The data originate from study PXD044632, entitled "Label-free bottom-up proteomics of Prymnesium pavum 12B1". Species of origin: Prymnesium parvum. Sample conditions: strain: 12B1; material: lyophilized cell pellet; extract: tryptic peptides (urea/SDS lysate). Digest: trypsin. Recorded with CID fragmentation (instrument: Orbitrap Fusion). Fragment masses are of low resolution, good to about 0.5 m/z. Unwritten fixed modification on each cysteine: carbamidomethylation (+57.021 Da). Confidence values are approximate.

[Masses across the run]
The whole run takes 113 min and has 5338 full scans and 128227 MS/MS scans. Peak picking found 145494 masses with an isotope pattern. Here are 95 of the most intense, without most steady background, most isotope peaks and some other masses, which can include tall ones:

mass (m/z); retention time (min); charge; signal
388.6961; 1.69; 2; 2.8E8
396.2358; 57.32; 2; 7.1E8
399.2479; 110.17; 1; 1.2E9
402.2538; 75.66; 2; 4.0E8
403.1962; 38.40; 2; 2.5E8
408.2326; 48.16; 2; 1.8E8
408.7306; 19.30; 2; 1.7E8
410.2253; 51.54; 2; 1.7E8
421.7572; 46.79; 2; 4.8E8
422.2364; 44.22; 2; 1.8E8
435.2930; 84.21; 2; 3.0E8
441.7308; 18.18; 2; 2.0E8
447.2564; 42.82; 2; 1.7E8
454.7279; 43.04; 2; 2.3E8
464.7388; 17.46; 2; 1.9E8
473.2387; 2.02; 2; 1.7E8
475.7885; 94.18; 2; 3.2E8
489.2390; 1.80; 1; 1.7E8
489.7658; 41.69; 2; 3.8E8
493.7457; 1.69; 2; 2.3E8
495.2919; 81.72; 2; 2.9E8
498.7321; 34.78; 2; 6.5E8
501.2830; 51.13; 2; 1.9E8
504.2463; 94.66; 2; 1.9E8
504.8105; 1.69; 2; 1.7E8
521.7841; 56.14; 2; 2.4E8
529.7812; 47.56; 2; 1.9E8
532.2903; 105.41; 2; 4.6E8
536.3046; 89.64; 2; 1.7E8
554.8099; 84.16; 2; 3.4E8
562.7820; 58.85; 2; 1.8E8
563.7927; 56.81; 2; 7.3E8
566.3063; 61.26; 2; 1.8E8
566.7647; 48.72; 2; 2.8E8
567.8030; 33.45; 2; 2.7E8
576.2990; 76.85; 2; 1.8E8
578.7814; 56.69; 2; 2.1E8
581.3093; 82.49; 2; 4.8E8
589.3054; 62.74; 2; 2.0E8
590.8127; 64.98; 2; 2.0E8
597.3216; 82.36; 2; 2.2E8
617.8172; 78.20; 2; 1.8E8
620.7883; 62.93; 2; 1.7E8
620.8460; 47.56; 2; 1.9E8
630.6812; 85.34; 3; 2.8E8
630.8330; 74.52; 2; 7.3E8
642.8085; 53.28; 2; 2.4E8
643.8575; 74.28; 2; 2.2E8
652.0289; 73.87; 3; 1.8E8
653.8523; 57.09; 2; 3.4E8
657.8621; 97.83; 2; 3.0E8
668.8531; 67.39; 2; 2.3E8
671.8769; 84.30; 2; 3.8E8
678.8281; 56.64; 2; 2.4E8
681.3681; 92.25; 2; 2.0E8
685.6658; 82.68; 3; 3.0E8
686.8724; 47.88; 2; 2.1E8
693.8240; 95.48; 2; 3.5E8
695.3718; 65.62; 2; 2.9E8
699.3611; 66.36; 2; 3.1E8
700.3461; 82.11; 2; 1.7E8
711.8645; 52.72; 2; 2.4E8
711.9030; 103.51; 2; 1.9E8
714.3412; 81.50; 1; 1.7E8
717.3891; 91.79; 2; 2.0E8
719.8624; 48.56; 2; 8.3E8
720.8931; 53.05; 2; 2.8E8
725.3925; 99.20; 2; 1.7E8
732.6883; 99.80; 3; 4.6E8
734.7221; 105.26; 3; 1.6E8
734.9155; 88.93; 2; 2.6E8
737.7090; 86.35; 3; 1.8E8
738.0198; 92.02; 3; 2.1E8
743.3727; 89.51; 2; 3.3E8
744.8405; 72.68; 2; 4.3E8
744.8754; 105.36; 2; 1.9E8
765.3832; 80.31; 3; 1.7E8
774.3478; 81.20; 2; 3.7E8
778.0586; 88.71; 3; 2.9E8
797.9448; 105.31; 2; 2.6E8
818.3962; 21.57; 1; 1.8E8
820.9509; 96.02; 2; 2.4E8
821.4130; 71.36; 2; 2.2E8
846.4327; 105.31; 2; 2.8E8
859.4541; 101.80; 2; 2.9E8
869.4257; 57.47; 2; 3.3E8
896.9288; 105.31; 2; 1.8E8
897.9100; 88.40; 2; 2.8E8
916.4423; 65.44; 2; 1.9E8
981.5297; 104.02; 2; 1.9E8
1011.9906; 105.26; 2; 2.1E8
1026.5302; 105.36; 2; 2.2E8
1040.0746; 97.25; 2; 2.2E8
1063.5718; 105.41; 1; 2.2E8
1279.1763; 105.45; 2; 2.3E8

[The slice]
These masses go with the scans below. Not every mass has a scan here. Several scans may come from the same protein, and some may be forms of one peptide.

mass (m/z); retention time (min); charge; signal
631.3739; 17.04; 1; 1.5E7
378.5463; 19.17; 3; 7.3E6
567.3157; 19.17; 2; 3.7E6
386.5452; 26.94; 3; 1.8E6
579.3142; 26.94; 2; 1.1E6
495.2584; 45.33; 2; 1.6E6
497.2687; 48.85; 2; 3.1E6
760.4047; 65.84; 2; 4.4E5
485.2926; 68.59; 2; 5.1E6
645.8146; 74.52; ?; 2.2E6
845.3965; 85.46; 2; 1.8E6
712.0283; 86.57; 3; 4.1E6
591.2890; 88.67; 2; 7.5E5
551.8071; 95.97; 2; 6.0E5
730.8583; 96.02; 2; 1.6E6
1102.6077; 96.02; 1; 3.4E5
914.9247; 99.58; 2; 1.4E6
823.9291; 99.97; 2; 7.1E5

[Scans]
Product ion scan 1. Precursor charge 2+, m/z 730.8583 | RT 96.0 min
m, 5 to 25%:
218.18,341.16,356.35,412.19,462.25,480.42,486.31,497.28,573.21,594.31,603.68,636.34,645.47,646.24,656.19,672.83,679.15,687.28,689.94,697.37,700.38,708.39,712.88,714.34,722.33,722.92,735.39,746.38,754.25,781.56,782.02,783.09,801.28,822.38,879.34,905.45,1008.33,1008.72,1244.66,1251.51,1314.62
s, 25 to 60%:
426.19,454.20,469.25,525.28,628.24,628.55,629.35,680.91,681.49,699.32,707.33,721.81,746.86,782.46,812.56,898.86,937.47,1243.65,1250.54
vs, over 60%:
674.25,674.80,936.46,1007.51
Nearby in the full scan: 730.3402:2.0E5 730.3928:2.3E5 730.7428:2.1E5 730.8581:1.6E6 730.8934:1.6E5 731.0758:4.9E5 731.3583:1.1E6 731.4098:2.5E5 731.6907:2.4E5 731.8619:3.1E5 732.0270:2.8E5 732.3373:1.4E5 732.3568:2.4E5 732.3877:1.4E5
Peak identities: {"y(2)": 218.18, "b(4)": 454.20, "y(4)-18": 462.25, "a(5)": 497.28, "b(5)": 525.28, "y(5)": 594.31, "y(13)^2": 674.25, "y(6)": 707.33, "y(6) 13C": 708.39, "precursor-18^2": 721.81, "b(8)": 754.25, "y(7)": 822.38, "y(8)": 879.34, "y(9)": 936.46, "y(9) 13C": 937.47, "y(10)": 1007.51, "y(10) 13C": 1008.33, "b(12)": 1243.65, "b(12) 13C": 1244.66, "y(12)": 1250.54, "y(12) 13C": 1251.51, "b(13)": 1314.62}
Match: LPGWAGGDLNFDAK, 0.99
Protein: Uncharacterized protein (AB1Y20_018156, A0AB34JNH8)

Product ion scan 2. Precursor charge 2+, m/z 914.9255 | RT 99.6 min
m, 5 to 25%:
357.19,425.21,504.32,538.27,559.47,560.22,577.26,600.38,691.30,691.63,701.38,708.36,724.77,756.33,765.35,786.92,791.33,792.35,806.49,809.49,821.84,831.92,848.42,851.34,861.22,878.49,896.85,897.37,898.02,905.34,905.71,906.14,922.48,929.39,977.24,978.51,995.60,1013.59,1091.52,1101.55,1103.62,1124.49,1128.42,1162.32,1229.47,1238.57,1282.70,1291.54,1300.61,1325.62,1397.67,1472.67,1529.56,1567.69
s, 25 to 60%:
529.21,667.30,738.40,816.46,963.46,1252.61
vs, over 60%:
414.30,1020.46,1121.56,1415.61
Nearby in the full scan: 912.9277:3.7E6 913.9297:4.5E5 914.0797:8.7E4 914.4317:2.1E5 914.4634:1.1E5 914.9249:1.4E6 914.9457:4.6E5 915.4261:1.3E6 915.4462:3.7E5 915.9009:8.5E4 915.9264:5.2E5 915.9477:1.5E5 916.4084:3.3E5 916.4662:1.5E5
Peak identities: {"y(4) or b(4)": 414.30, "y(5)": 529.21, "b(5)": 577.26, "y(6)": 600.38, "b(6)-17": 691.30, "y(7)": 701.38, "b(6)": 708.36, "y(14)-18^2": 756.33, "y(14)^2": 765.35, "b(7)-18": 791.33, "b(7)-17": 792.35, "b(7)": 809.49, "y(8)": 816.46, "y(15)^2": 821.84, "b(8)-18": 848.42, "precursor-18^2": 906.14, "y(9)": 963.46, "b(9)": 1013.59, "y(10)": 1020.46, "y(11)": 1121.56, "b(10)": 1128.42, "b(11)": 1229.47, "y(12)": 1252.61, "b(12)": 1300.61, "y(13)": 1415.61, "y(14)": 1529.56}
Match: SVLNYMTGFDTADPAAR, 0.99
Protein: Uncharacterized protein (AB1Y20_018156, A0AB34JNH8)

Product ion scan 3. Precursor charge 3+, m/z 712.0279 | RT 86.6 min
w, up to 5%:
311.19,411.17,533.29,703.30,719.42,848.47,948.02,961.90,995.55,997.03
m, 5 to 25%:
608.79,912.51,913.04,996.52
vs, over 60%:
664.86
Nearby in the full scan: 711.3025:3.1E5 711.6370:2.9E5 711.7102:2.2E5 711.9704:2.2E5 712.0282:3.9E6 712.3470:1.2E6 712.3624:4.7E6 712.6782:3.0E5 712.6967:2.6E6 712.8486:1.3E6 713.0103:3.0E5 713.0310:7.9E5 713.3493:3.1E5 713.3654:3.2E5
Peak identities: {"b(4)": 311.19, "y(18)^3": 608.79, "y(20)^3": 664.86, "y(18)^2": 912.51, "y(20)^2": 996.52}
Match: AAPAPAAAEVWPSIGGVGGYHR, 0.60; alternatively anything else, 0.40
Protein: Uncharacterized protein (AB1Y20_003643, A0AB34J7N9), if the peptide is right

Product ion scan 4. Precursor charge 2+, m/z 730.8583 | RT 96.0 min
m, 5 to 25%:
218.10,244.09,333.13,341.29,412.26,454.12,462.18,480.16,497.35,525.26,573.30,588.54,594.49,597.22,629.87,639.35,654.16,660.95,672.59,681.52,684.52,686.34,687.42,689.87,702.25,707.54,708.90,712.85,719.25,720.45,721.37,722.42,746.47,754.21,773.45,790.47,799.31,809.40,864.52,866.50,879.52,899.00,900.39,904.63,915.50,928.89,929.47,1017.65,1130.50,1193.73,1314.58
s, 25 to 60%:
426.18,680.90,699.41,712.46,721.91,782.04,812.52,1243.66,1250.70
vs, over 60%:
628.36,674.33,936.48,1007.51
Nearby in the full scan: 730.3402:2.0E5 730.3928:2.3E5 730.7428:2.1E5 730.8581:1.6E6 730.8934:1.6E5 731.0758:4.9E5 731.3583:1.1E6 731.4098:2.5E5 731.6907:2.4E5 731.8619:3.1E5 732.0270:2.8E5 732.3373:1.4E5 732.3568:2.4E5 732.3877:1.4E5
The same precursor as scan 1 and at about the same time. Recurring here: scan 1's y(2), y(5), y(6), y(8), y(9), y(10), y(12) and y(13)^2.
Peak identities: {"y(2)": 218.10, "y(3)": 333.13, "a(4)": 426.18, "b(4)": 454.12, "y(4)-18": 462.18, "y(4)": 480.16, "a(5)": 497.35, "b(5)": 525.26, "y(11)-18^2": 588.54, "y(5)": 594.49, "y(11)^2": 597.22, "b(7)": 639.35, "y(13)^2": 674.33, "y(6)": 707.54, "precursor-18^2": 721.91, "b(8)": 754.21, "y(8)": 879.52, "y(9)": 936.48, "y(10)": 1007.51, "y(11)": 1193.73, "b(12)": 1243.66, "y(12)": 1250.70, "b(13)": 1314.58}
Match: LPGWAGGDLNFDAK, 0.99
Protein: Uncharacterized protein (AB1Y20_018156, A0AB34JNH8)

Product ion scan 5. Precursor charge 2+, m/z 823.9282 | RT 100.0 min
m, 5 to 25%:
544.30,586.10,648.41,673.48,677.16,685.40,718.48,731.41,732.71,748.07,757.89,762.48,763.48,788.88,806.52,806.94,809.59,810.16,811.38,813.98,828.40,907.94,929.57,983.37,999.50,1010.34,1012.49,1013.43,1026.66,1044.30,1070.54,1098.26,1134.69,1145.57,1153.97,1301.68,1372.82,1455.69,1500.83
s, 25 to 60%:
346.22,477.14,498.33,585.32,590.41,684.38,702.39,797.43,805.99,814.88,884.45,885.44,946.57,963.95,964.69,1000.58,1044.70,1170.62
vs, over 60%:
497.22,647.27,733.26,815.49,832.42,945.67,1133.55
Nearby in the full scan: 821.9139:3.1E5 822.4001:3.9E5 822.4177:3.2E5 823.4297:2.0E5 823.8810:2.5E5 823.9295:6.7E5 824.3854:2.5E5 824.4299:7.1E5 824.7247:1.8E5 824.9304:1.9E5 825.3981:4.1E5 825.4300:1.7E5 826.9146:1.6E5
Peak identities: {"y(3)": 346.22, "y(4)": 477.14, "b(5)-18": 585.32, "y(5)": 590.41, "y(6)": 647.27, "y(6) 13C": 648.41, "b(6)-18": 684.38, "b(6)-18 13C": 685.40, "b(6)": 702.39, "y(7)": 718.48, "b(7)-18": 797.43, "precursor-18^2": 814.88, "y(8)": 832.42, "b(8)": 929.57, "y(9)": 945.67, "y(9) 13C": 946.57, "b(9)": 1000.58, "y(10)-18": 1026.66, "y(10)": 1044.70, "b(11)": 1170.62, "b(12)": 1301.68, "b(13)": 1372.82, "b(14)": 1500.83}
Match: TLDCLVLNAGLMAQK, 0.99
Protein: Protochlorophyllide reductase (AB1Y20_000445, A0AB34K4W9)

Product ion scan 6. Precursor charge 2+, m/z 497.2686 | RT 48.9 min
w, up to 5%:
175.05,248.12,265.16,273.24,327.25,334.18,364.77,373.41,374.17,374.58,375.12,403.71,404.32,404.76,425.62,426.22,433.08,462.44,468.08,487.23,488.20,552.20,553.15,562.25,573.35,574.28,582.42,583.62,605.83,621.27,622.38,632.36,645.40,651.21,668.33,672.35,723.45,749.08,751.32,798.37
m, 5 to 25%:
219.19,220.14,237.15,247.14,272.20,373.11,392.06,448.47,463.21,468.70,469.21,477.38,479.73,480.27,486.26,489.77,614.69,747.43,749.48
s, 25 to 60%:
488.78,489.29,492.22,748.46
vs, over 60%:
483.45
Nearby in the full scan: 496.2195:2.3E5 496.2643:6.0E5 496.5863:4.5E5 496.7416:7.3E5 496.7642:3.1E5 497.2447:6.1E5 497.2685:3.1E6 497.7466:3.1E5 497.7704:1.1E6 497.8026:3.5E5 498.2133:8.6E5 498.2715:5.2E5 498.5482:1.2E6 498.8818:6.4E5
Peak identities: {"y(1)": 175.05, "a(2)": 219.19, "b(2)": 247.14, "y(2)": 272.20, "b(3)": 334.18, "a(5)": 480.27, "y(4)": 486.26, "y(5)": 573.35, "b(6)": 621.27, "y(7)": 747.43}
Match: VFSSSLTPR, 0.99
Protein: SET domain-containing protein (AB1Y20_018662, A0AB34JSF1)

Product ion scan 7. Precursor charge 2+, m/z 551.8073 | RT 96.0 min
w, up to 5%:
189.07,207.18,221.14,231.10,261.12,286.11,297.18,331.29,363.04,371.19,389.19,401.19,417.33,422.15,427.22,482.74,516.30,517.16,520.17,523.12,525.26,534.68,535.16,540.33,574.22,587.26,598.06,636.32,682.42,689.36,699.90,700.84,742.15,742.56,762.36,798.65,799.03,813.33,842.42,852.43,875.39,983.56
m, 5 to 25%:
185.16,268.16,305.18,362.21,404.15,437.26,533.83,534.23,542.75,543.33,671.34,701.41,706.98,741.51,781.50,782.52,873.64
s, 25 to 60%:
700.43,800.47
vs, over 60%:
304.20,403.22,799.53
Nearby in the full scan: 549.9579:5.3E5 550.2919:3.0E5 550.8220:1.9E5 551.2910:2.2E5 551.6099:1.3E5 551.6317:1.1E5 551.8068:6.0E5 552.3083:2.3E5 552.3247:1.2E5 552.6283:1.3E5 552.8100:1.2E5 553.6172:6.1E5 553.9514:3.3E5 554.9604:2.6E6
Peak identities: {"b(2)": 261.12, "y(3)-18": 286.11, "y(3)": 304.20, "b(3)": 362.21, "b(3) 13C": 363.04, "y(4)": 403.22, "y(4) 13C": 404.15, "y(5)": 516.30, "precursor-18^2": 542.75, "b(5)": 587.26, "b(6)": 700.43, "y(7)": 741.51, "b(7)-18": 781.50, "b(7)": 799.53, "b(7) 13C": 800.47, "y(8)": 842.42, "b(9)": 983.56}
Match: LFTPQLVPST, 0.99
Protein: SET domain-containing protein (AB1Y20_018662, A0AB34JSF1)

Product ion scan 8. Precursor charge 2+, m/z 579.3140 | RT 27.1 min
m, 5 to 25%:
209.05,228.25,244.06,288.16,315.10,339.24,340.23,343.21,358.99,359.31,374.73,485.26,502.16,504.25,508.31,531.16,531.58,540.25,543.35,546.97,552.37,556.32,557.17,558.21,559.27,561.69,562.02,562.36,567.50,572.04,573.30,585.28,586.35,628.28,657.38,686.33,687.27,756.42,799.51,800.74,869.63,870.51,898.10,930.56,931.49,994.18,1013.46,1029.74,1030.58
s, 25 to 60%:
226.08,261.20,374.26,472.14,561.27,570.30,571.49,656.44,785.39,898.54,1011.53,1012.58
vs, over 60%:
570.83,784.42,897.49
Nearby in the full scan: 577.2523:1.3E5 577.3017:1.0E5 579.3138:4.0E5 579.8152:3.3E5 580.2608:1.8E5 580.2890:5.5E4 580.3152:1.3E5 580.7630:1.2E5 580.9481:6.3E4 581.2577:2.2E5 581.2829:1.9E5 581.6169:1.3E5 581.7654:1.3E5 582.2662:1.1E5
Peak identities: {"b(2)": 228.25, "y(2)": 261.20, "a(3)": 315.10, "b(3)": 343.21, "y(3)": 374.26, "b(4)": 472.14, "y(4)-17": 485.26, "y(4)": 502.16, "y(5)-17": 556.32, "precursor-18^2": 570.30, "y(5)": 573.30, "b(5)": 585.28, "b(5) 13C": 586.35, "a(6)": 628.28, "b(6)": 656.44, "b(6) 13C": 657.38, "y(6)": 686.33, "y(6) 13C": 687.27, "a(7)": 756.42, "b(7)": 784.42, "b(7) 13C": 785.39, "b(8)": 897.49, "y(8)": 930.56, "y(8) 13C": 931.49, "b(9)": 1011.53}
Match: ARDEIAQLNK, 0.99
Protein: Protochlorophyllide reductase (AB1Y20_000445, A0AB34K4W9)

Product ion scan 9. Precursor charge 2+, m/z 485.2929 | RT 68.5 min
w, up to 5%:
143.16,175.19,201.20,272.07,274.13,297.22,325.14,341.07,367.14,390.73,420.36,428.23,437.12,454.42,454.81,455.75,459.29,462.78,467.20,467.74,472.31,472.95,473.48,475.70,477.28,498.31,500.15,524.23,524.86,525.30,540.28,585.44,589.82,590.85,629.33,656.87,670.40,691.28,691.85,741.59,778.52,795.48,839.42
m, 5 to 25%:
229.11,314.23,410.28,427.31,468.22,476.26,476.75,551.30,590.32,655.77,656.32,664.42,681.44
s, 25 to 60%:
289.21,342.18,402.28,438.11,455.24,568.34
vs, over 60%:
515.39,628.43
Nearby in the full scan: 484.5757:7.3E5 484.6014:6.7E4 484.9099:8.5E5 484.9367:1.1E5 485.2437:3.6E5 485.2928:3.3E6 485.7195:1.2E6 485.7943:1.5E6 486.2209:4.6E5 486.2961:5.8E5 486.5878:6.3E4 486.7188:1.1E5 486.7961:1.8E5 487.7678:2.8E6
Peak identities: {"y(1)": 175.19, "b(3)": 229.11, "y(2)": 289.21, "a(4)": 314.23, "b(4)": 342.18, "y(3)": 402.28, "a(5)": 427.31, "b(5)": 455.24, "precursor-18^2": 476.26, "y(4)": 515.39, "b(6)-17": 551.30, "b(6)": 568.34, "y(5)": 628.43, "y(5) 13C": 629.33, "b(7)-17": 664.42, "b(7)": 681.44, "y(6)": 741.59, "b(8)-17": 778.52, "b(8)": 795.48}
Match: GGNLILLNR, 0.99
Protein: Protochlorophyllide reductase (AB1Y20_000445, A0AB34K4W9)

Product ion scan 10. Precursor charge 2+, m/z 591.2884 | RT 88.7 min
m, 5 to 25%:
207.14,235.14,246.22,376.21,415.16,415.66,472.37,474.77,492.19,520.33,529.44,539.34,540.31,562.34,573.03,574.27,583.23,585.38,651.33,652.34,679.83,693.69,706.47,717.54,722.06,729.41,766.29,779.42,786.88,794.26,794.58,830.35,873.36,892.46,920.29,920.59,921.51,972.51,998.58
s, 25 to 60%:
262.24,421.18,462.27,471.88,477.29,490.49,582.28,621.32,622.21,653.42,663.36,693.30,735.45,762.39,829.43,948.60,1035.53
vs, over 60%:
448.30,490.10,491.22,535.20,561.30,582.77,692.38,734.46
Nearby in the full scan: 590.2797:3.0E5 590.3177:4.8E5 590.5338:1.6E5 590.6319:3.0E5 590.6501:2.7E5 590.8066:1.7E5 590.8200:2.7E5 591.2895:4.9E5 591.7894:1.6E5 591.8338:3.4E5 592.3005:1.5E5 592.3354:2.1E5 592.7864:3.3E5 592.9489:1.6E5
Peak identities: {"y(2)": 262.24, "y(3)": 448.30, "y(7)^2": 471.88, "y(4)": 561.30, "y(4) 13C": 562.34, "precursor-18^2": 582.28, "b(5)": 621.32, "b(5) 13C": 622.21, "y(5)": 692.38, "y(5) 13C": 693.30, "b(6)": 734.46, "b(6) 13C": 735.45, "y(6)": 829.43, "y(6) 13C": 830.35, "a(7)": 892.46, "b(7)": 920.59, "b(8)": 1035.53}
Match: (pyro)-QQLHMLWDK, 0.99
Protein: Protochlorophyllide reductase (AB1Y20_000445, A0AB34K4W9)

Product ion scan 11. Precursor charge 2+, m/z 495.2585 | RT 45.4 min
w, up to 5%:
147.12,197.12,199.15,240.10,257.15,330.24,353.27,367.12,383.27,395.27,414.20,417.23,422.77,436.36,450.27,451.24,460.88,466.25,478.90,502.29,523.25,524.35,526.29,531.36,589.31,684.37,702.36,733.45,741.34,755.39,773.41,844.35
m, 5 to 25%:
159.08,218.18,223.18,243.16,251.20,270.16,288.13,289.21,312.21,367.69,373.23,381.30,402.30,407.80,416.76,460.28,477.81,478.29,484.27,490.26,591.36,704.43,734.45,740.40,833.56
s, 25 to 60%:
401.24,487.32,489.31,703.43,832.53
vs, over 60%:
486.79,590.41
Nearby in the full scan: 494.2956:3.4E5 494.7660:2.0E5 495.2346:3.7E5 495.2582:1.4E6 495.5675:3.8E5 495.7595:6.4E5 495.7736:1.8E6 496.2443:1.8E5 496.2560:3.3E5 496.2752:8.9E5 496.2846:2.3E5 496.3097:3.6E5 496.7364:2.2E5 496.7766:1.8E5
Peak identities: {"y(1)": 147.12, "b(2)-18": 199.15, "y(2)": 218.18, "b(3)-18": 312.21, "b(4)-18": 383.27, "b(4)": 401.24, "y(4)": 460.28, "y(5)": 589.31, "y(7)": 773.41}
Match: SELAELEAK, 0.95
Protein: Uncharacterized protein (AB1Y20_003014, A0AB34JCE2)

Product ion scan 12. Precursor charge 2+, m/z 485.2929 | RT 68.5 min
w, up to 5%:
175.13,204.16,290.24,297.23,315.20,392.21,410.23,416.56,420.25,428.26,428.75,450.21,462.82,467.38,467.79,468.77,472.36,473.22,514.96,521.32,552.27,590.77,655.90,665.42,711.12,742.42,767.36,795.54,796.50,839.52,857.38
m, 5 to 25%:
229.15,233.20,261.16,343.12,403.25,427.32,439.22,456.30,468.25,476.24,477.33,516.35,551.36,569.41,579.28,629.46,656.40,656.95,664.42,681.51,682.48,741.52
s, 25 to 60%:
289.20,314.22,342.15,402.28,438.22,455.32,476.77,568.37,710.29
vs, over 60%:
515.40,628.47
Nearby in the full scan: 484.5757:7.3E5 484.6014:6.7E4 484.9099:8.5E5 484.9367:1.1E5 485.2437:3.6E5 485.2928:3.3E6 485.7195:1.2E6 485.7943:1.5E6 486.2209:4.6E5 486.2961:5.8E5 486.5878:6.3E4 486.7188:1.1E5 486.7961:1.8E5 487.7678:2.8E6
The same precursor as scan 9 and at about the same time. The peaks in common include scan 9's b(7), b(8), y(1), y(2), y(3), y(4), y(5) and y(6).
Peak identities: {"y(1)": 175.13, "b(3)": 229.15, "y(2)": 289.20, "a(4)": 314.22, "b(4)": 342.15, "y(3)": 402.28, "y(3) 13C": 403.25, "a(5)": 427.32, "b(5)-17": 438.22, "b(5)-17 13C": 439.22, "b(5)": 455.32, "b(5) 13C": 456.30, "precursor-18^2": 476.77, "y(4)": 515.40, "y(4) 13C": 516.35, "b(6)-17": 551.36, "b(6)-17 13C": 552.27, "b(6)": 568.37, "b(6) 13C": 569.41, "y(5)": 628.47, "y(5) 13C": 629.46, "b(7)-17": 664.42, "b(7)-17 13C": 665.42, "b(7)": 681.51, "b(7) 13C": 682.48, "y(6)": 741.52, "y(6) 13C": 742.42, "b(8)": 795.54, "b(8) 13C": 796.50}
Match: GGNLILLNR, 0.99
Protein: Protochlorophyllide reductase (AB1Y20_000445, A0AB34K4W9)

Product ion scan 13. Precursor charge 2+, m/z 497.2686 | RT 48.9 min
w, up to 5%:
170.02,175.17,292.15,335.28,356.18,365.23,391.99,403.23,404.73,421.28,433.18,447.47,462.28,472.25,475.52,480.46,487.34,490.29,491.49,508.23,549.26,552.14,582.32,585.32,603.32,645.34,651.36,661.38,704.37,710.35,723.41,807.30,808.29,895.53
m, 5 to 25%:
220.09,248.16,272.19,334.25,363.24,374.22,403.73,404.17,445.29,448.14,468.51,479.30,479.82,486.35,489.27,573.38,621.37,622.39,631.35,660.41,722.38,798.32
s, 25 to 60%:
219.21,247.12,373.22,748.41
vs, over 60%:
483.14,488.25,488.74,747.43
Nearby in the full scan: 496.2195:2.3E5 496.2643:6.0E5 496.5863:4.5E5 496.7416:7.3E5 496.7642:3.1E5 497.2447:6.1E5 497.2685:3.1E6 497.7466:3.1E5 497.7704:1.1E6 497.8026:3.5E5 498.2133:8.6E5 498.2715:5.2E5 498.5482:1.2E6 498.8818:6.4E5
Same precursor as scan 6 and at about the same time. Recurring here: scan 6's b(2), b(3), b(6), y(1), y(2), y(4), y(5) and y(7).
Peak identities: {"y(1)": 175.17, "a(2)": 219.21, "b(2)": 247.12, "y(2)": 272.19, "b(3)": 334.25, "y(3)-17": 356.18, "y(3)": 373.22, "b(4)-18": 403.23, "b(4)": 421.28, "y(8)^2": 448.14, "y(4)": 486.35, "y(4) 13C": 487.34, "precursor-18^2": 488.25, "b(5)": 508.23, "y(5)": 573.38, "b(6)-18": 603.32, "b(6)": 621.37, "b(6) 13C": 622.39, "y(6)": 660.41, "y(6) 13C": 661.38, "b(7)-18": 704.37, "b(7)": 722.38, "b(7) 13C": 723.41, "y(7)": 747.43, "y(7) 13C": 748.41}
Match: VFSSSLTPR, 0.99
Protein: SET domain-containing protein (AB1Y20_018662, A0AB34JSF1)

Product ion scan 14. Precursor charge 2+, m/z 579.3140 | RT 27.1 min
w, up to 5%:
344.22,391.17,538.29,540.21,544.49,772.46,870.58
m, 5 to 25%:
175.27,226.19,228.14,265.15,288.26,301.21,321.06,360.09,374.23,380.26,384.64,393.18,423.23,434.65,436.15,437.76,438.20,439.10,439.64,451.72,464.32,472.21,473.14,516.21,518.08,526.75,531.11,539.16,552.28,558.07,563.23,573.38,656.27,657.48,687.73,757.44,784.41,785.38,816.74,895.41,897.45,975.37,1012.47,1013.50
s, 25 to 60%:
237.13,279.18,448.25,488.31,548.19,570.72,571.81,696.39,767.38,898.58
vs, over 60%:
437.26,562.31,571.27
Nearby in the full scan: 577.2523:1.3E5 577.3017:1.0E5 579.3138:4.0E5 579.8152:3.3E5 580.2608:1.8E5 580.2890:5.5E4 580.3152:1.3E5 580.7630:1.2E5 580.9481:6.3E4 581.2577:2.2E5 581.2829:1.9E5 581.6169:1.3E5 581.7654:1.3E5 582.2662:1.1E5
Same precursor as scan 8 and at about the same time. Shared peaks include that scan's b(2), b(4), b(6), b(7), b(8), y(3) and y(5).
Peak identities: {"b(2)": 228.14, "y(3)": 374.23, "b(4)": 472.21, "precursor-17^2": 571.27, "y(5)": 573.38, "b(6)": 656.27, "b(7)-17": 767.38, "b(7)": 784.41, "b(8)": 897.45}
Match: ARDEIAQLNK, 0.90
Protein: Protochlorophyllide reductase (AB1Y20_000445, A0AB34K4W9)

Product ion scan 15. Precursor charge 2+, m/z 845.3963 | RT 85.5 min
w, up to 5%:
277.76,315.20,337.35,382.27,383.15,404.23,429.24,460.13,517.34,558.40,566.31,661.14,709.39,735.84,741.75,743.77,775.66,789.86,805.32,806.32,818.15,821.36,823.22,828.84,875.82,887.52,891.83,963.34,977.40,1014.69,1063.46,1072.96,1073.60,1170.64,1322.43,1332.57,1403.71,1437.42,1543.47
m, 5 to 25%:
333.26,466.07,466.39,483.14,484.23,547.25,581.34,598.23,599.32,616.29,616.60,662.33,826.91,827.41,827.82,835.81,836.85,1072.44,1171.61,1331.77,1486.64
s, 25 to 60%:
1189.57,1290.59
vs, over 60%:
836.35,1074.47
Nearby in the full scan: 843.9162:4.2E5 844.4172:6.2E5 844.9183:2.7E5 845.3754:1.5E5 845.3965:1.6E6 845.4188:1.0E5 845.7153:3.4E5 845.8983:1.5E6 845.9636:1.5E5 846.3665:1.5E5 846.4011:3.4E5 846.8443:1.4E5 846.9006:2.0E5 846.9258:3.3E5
Peak identities: {"y(3)-18": 315.20, "y(3)": 333.26, "b(4)-18": 382.27, "b(4)-17": 383.15, "y(4)-17": 429.24, "b(5)-17": 484.23, "y(5)": 547.25, "b(6)-18": 598.23, "b(6)": 616.29, "y(6)": 662.33, "precursor-18^2": 836.35, "y(8)": 977.40, "y(9)": 1074.47, "y(10)-18": 1171.61, "y(10)": 1189.57, "y(11)": 1290.59, "y(12)": 1403.71, "b(13)": 1486.64}
Match: QGTLTDPEWDTLEGK, 0.99
Protein: Uncharacterized protein (AB1Y20_018156, A0AB34JNH8)

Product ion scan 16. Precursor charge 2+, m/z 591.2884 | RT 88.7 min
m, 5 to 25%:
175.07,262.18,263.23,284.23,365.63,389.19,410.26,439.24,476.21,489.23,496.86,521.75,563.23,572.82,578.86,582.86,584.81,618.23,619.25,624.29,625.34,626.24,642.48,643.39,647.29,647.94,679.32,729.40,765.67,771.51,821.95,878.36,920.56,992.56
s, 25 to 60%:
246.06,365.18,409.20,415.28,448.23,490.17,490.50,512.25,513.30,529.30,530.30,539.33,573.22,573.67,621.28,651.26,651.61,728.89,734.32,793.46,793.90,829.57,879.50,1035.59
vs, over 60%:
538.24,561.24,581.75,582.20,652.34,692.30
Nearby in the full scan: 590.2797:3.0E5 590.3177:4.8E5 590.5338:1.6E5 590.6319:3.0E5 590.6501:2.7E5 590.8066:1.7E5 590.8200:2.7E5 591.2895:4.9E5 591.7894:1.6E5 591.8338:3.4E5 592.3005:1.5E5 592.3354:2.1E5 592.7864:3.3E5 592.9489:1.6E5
Same precursor as scan 10 and at about the same time. The peaks in common include that scan's b(6), b(7), b(8), y(2), y(3), y(4), y(5) and y(6).
Peak identities: {"y(2)": 262.18, "y(6)^2": 415.28, "y(3)": 448.23, "b(4)": 490.17, "y(4)": 561.24, "precursor-18^2": 582.20, "b(5)": 621.28, "y(5)": 692.30, "b(6)": 734.32, "y(6)": 829.57, "b(7)": 920.56, "b(8)": 1035.59}
Match: (pyro)-QQLHMLWDK, 0.99
Protein: Protochlorophyllide reductase (AB1Y20_000445, A0AB34K4W9)

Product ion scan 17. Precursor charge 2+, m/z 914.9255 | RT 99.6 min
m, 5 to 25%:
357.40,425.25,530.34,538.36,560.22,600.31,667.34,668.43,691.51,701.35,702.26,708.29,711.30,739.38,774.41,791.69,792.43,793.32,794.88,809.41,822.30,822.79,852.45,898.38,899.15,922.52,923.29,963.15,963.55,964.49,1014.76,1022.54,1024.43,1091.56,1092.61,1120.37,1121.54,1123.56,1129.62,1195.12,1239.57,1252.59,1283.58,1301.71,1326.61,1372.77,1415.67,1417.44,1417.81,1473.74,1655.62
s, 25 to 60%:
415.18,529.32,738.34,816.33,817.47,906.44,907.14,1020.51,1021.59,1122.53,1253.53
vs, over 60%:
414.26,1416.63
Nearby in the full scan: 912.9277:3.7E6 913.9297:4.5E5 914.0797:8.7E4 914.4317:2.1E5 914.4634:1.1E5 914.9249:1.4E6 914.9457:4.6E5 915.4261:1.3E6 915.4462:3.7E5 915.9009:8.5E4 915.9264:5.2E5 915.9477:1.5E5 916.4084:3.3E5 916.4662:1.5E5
Same precursor as scan 2 and at about the same time. Shared peaks include that scan's y(5), y(6), y(7), y(8), y(9), y(10), y(11) and y(12).
Peak identities: {"y(4) or b(4)": 414.26, "y(5)": 529.32, "b(5)-17": 560.22, "y(6)": 600.31, "y(7)": 701.35, "b(6)": 708.29, "b(7)-17": 792.43, "b(7)-17 13C": 793.32, "b(7)": 809.41, "y(8)": 816.33, "y(9)": 963.55, "y(10)": 1020.51, "y(11)": 1121.54, "y(12)": 1252.59, "b(12)-17": 1283.58, "y(13) or b(13)": 1415.67}
Match: SVLNYMTGFDTADPAAR, 0.99
Protein: Uncharacterized protein (AB1Y20_018156, A0AB34JNH8)

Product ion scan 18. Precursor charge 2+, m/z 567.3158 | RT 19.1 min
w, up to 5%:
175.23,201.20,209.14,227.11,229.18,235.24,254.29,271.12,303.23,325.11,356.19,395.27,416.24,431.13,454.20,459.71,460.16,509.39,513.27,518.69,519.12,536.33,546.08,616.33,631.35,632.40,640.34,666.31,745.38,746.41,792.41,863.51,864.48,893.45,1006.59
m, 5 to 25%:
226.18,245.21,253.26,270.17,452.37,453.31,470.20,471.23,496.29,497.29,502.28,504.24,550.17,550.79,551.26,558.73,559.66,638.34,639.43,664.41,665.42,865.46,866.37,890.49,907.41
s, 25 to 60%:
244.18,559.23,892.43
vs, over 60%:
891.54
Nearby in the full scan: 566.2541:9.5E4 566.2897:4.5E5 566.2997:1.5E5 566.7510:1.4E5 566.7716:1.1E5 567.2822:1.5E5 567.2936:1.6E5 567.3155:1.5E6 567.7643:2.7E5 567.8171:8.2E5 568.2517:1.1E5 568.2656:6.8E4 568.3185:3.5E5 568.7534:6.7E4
Peak identities: {"y(2)-18": 226.18, "y(2)": 244.18, "b(2)-17": 253.26, "b(2)": 270.17, "y(3)-17": 356.19, "y(4)-17": 453.31, "y(4)": 470.20, "b(4)": 496.29, "precursor-17^2": 559.23, "y(6)": 638.34, "b(6)": 664.41, "y(8)": 864.48, "b(8)": 890.49}
Match: LRPEPAPEPK, 0.99
Protein: Uncharacterized protein (AB1Y20_003643, A0AB34J7N9)

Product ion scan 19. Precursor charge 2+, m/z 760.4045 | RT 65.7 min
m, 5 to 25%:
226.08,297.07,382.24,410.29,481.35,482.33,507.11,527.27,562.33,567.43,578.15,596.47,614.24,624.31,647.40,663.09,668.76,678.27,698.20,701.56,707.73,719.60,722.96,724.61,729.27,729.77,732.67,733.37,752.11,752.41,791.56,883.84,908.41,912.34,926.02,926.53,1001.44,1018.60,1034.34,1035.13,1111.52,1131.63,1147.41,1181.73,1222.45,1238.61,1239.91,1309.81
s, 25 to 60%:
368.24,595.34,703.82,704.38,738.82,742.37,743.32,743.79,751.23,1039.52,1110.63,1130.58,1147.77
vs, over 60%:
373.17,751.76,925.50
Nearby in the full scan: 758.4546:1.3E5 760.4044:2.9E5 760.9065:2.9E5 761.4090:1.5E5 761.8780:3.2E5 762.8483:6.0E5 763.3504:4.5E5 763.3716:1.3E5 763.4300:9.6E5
Peak identities: {"y(3)": 373.17, "a(5)": 382.24, "b(5)": 410.29, "b(6)": 481.35, "b(7)": 595.34, "b(7) 13C": 596.47, "y(6)": 729.27, "precursor-18^2": 751.76, "b(9)": 791.56, "y(8)": 925.50, "b(11)": 1018.60, "y(9)": 1039.52, "y(10)": 1110.63, "y(10) 13C": 1111.52, "b(12)-17": 1130.58, "b(12)-17 13C": 1131.63, "b(12)": 1147.77, "y(11)": 1181.73, "y(12)": 1238.61, "y(13)": 1309.81}
Match: LPAGAANPVNLEPEK, 0.99
Protein: Nudix hydrolase domain-containing protein (AB1Y20_011248, A0AB34IMN4)

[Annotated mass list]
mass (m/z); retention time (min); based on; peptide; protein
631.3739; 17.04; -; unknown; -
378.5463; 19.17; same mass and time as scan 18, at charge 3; LRPEPAPEPK; Uncharacterized protein (A0AB34J7N9)
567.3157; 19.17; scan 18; LRPEPAPEPK; Uncharacterized protein (A0AB34J7N9)
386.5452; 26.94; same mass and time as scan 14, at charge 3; ARDEIAQLNK; Protochlorophyllide reductase (A0AB34K4W9)
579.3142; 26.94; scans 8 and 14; ARDEIAQLNK; Protochlorophyllide reductase (A0AB34K4W9)
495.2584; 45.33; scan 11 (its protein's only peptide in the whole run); SELAELEAK; Uncharacterized protein (A0AB34JCE2) (rests on one peptide)
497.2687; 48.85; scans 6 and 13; VFSSSLTPR; SET domain-containing protein (A0AB34JSF1)
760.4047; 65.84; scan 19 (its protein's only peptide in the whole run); LPAGAANPVNLEPEK; Nudix hydrolase domain-containing protein (A0AB34IMN4) (rests on one peptide)
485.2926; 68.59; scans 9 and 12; GGNLILLNR; Protochlorophyllide reductase (A0AB34K4W9)
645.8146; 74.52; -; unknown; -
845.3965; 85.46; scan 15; QGTLTDPEWDTLEGK; Uncharacterized protein (A0AB34JNH8)
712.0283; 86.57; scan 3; AAPAPAAAEVWPSIGGVGGYHR (uncertain); Uncharacterized protein (A0AB34J7N9), if the peptide is right
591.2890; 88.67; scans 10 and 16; (pyro)-QQLHMLWDK; Protochlorophyllide reductase (A0AB34K4W9)
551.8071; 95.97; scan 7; LFTPQLVPST; SET domain-containing protein (A0AB34JSF1)
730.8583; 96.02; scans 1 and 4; LPGWAGGDLNFDAK; Uncharacterized protein (A0AB34JNH8)
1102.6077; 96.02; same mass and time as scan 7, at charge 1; LFTPQLVPST; SET domain-containing protein (A0AB34JSF1)
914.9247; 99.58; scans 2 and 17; SVLNYMTGFDTADPAAR; Uncharacterized protein (A0AB34JNH8)
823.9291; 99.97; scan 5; TLDCLVLNAGLMAQK; Protochlorophyllide reductase (A0AB34K4W9)

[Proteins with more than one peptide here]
- Scans 1, 2, 4, 15 and 17: 3 peptides of Uncharacterized protein (AB1Y20_018156, A0AB34JNH8). These scans cover residues 24-40, 80-94 and 228-241 of its 248 residues.
- Scans 5, 8, 9, 10, 12, 14 and 16: 4 peptides of Protochlorophyllide reductase (AB1Y20_000445, A0AB34K4W9). These scans cover residues 73-81, 89-98, 128-142 and 340-348 of its 358 residues.
- Scans 6, 7 and 13: 2 peptides of SET domain-containing protein (AB1Y20_018662, A0AB34JSF1). These scans cover residues 347-355 and 428-437 of its 437 residues.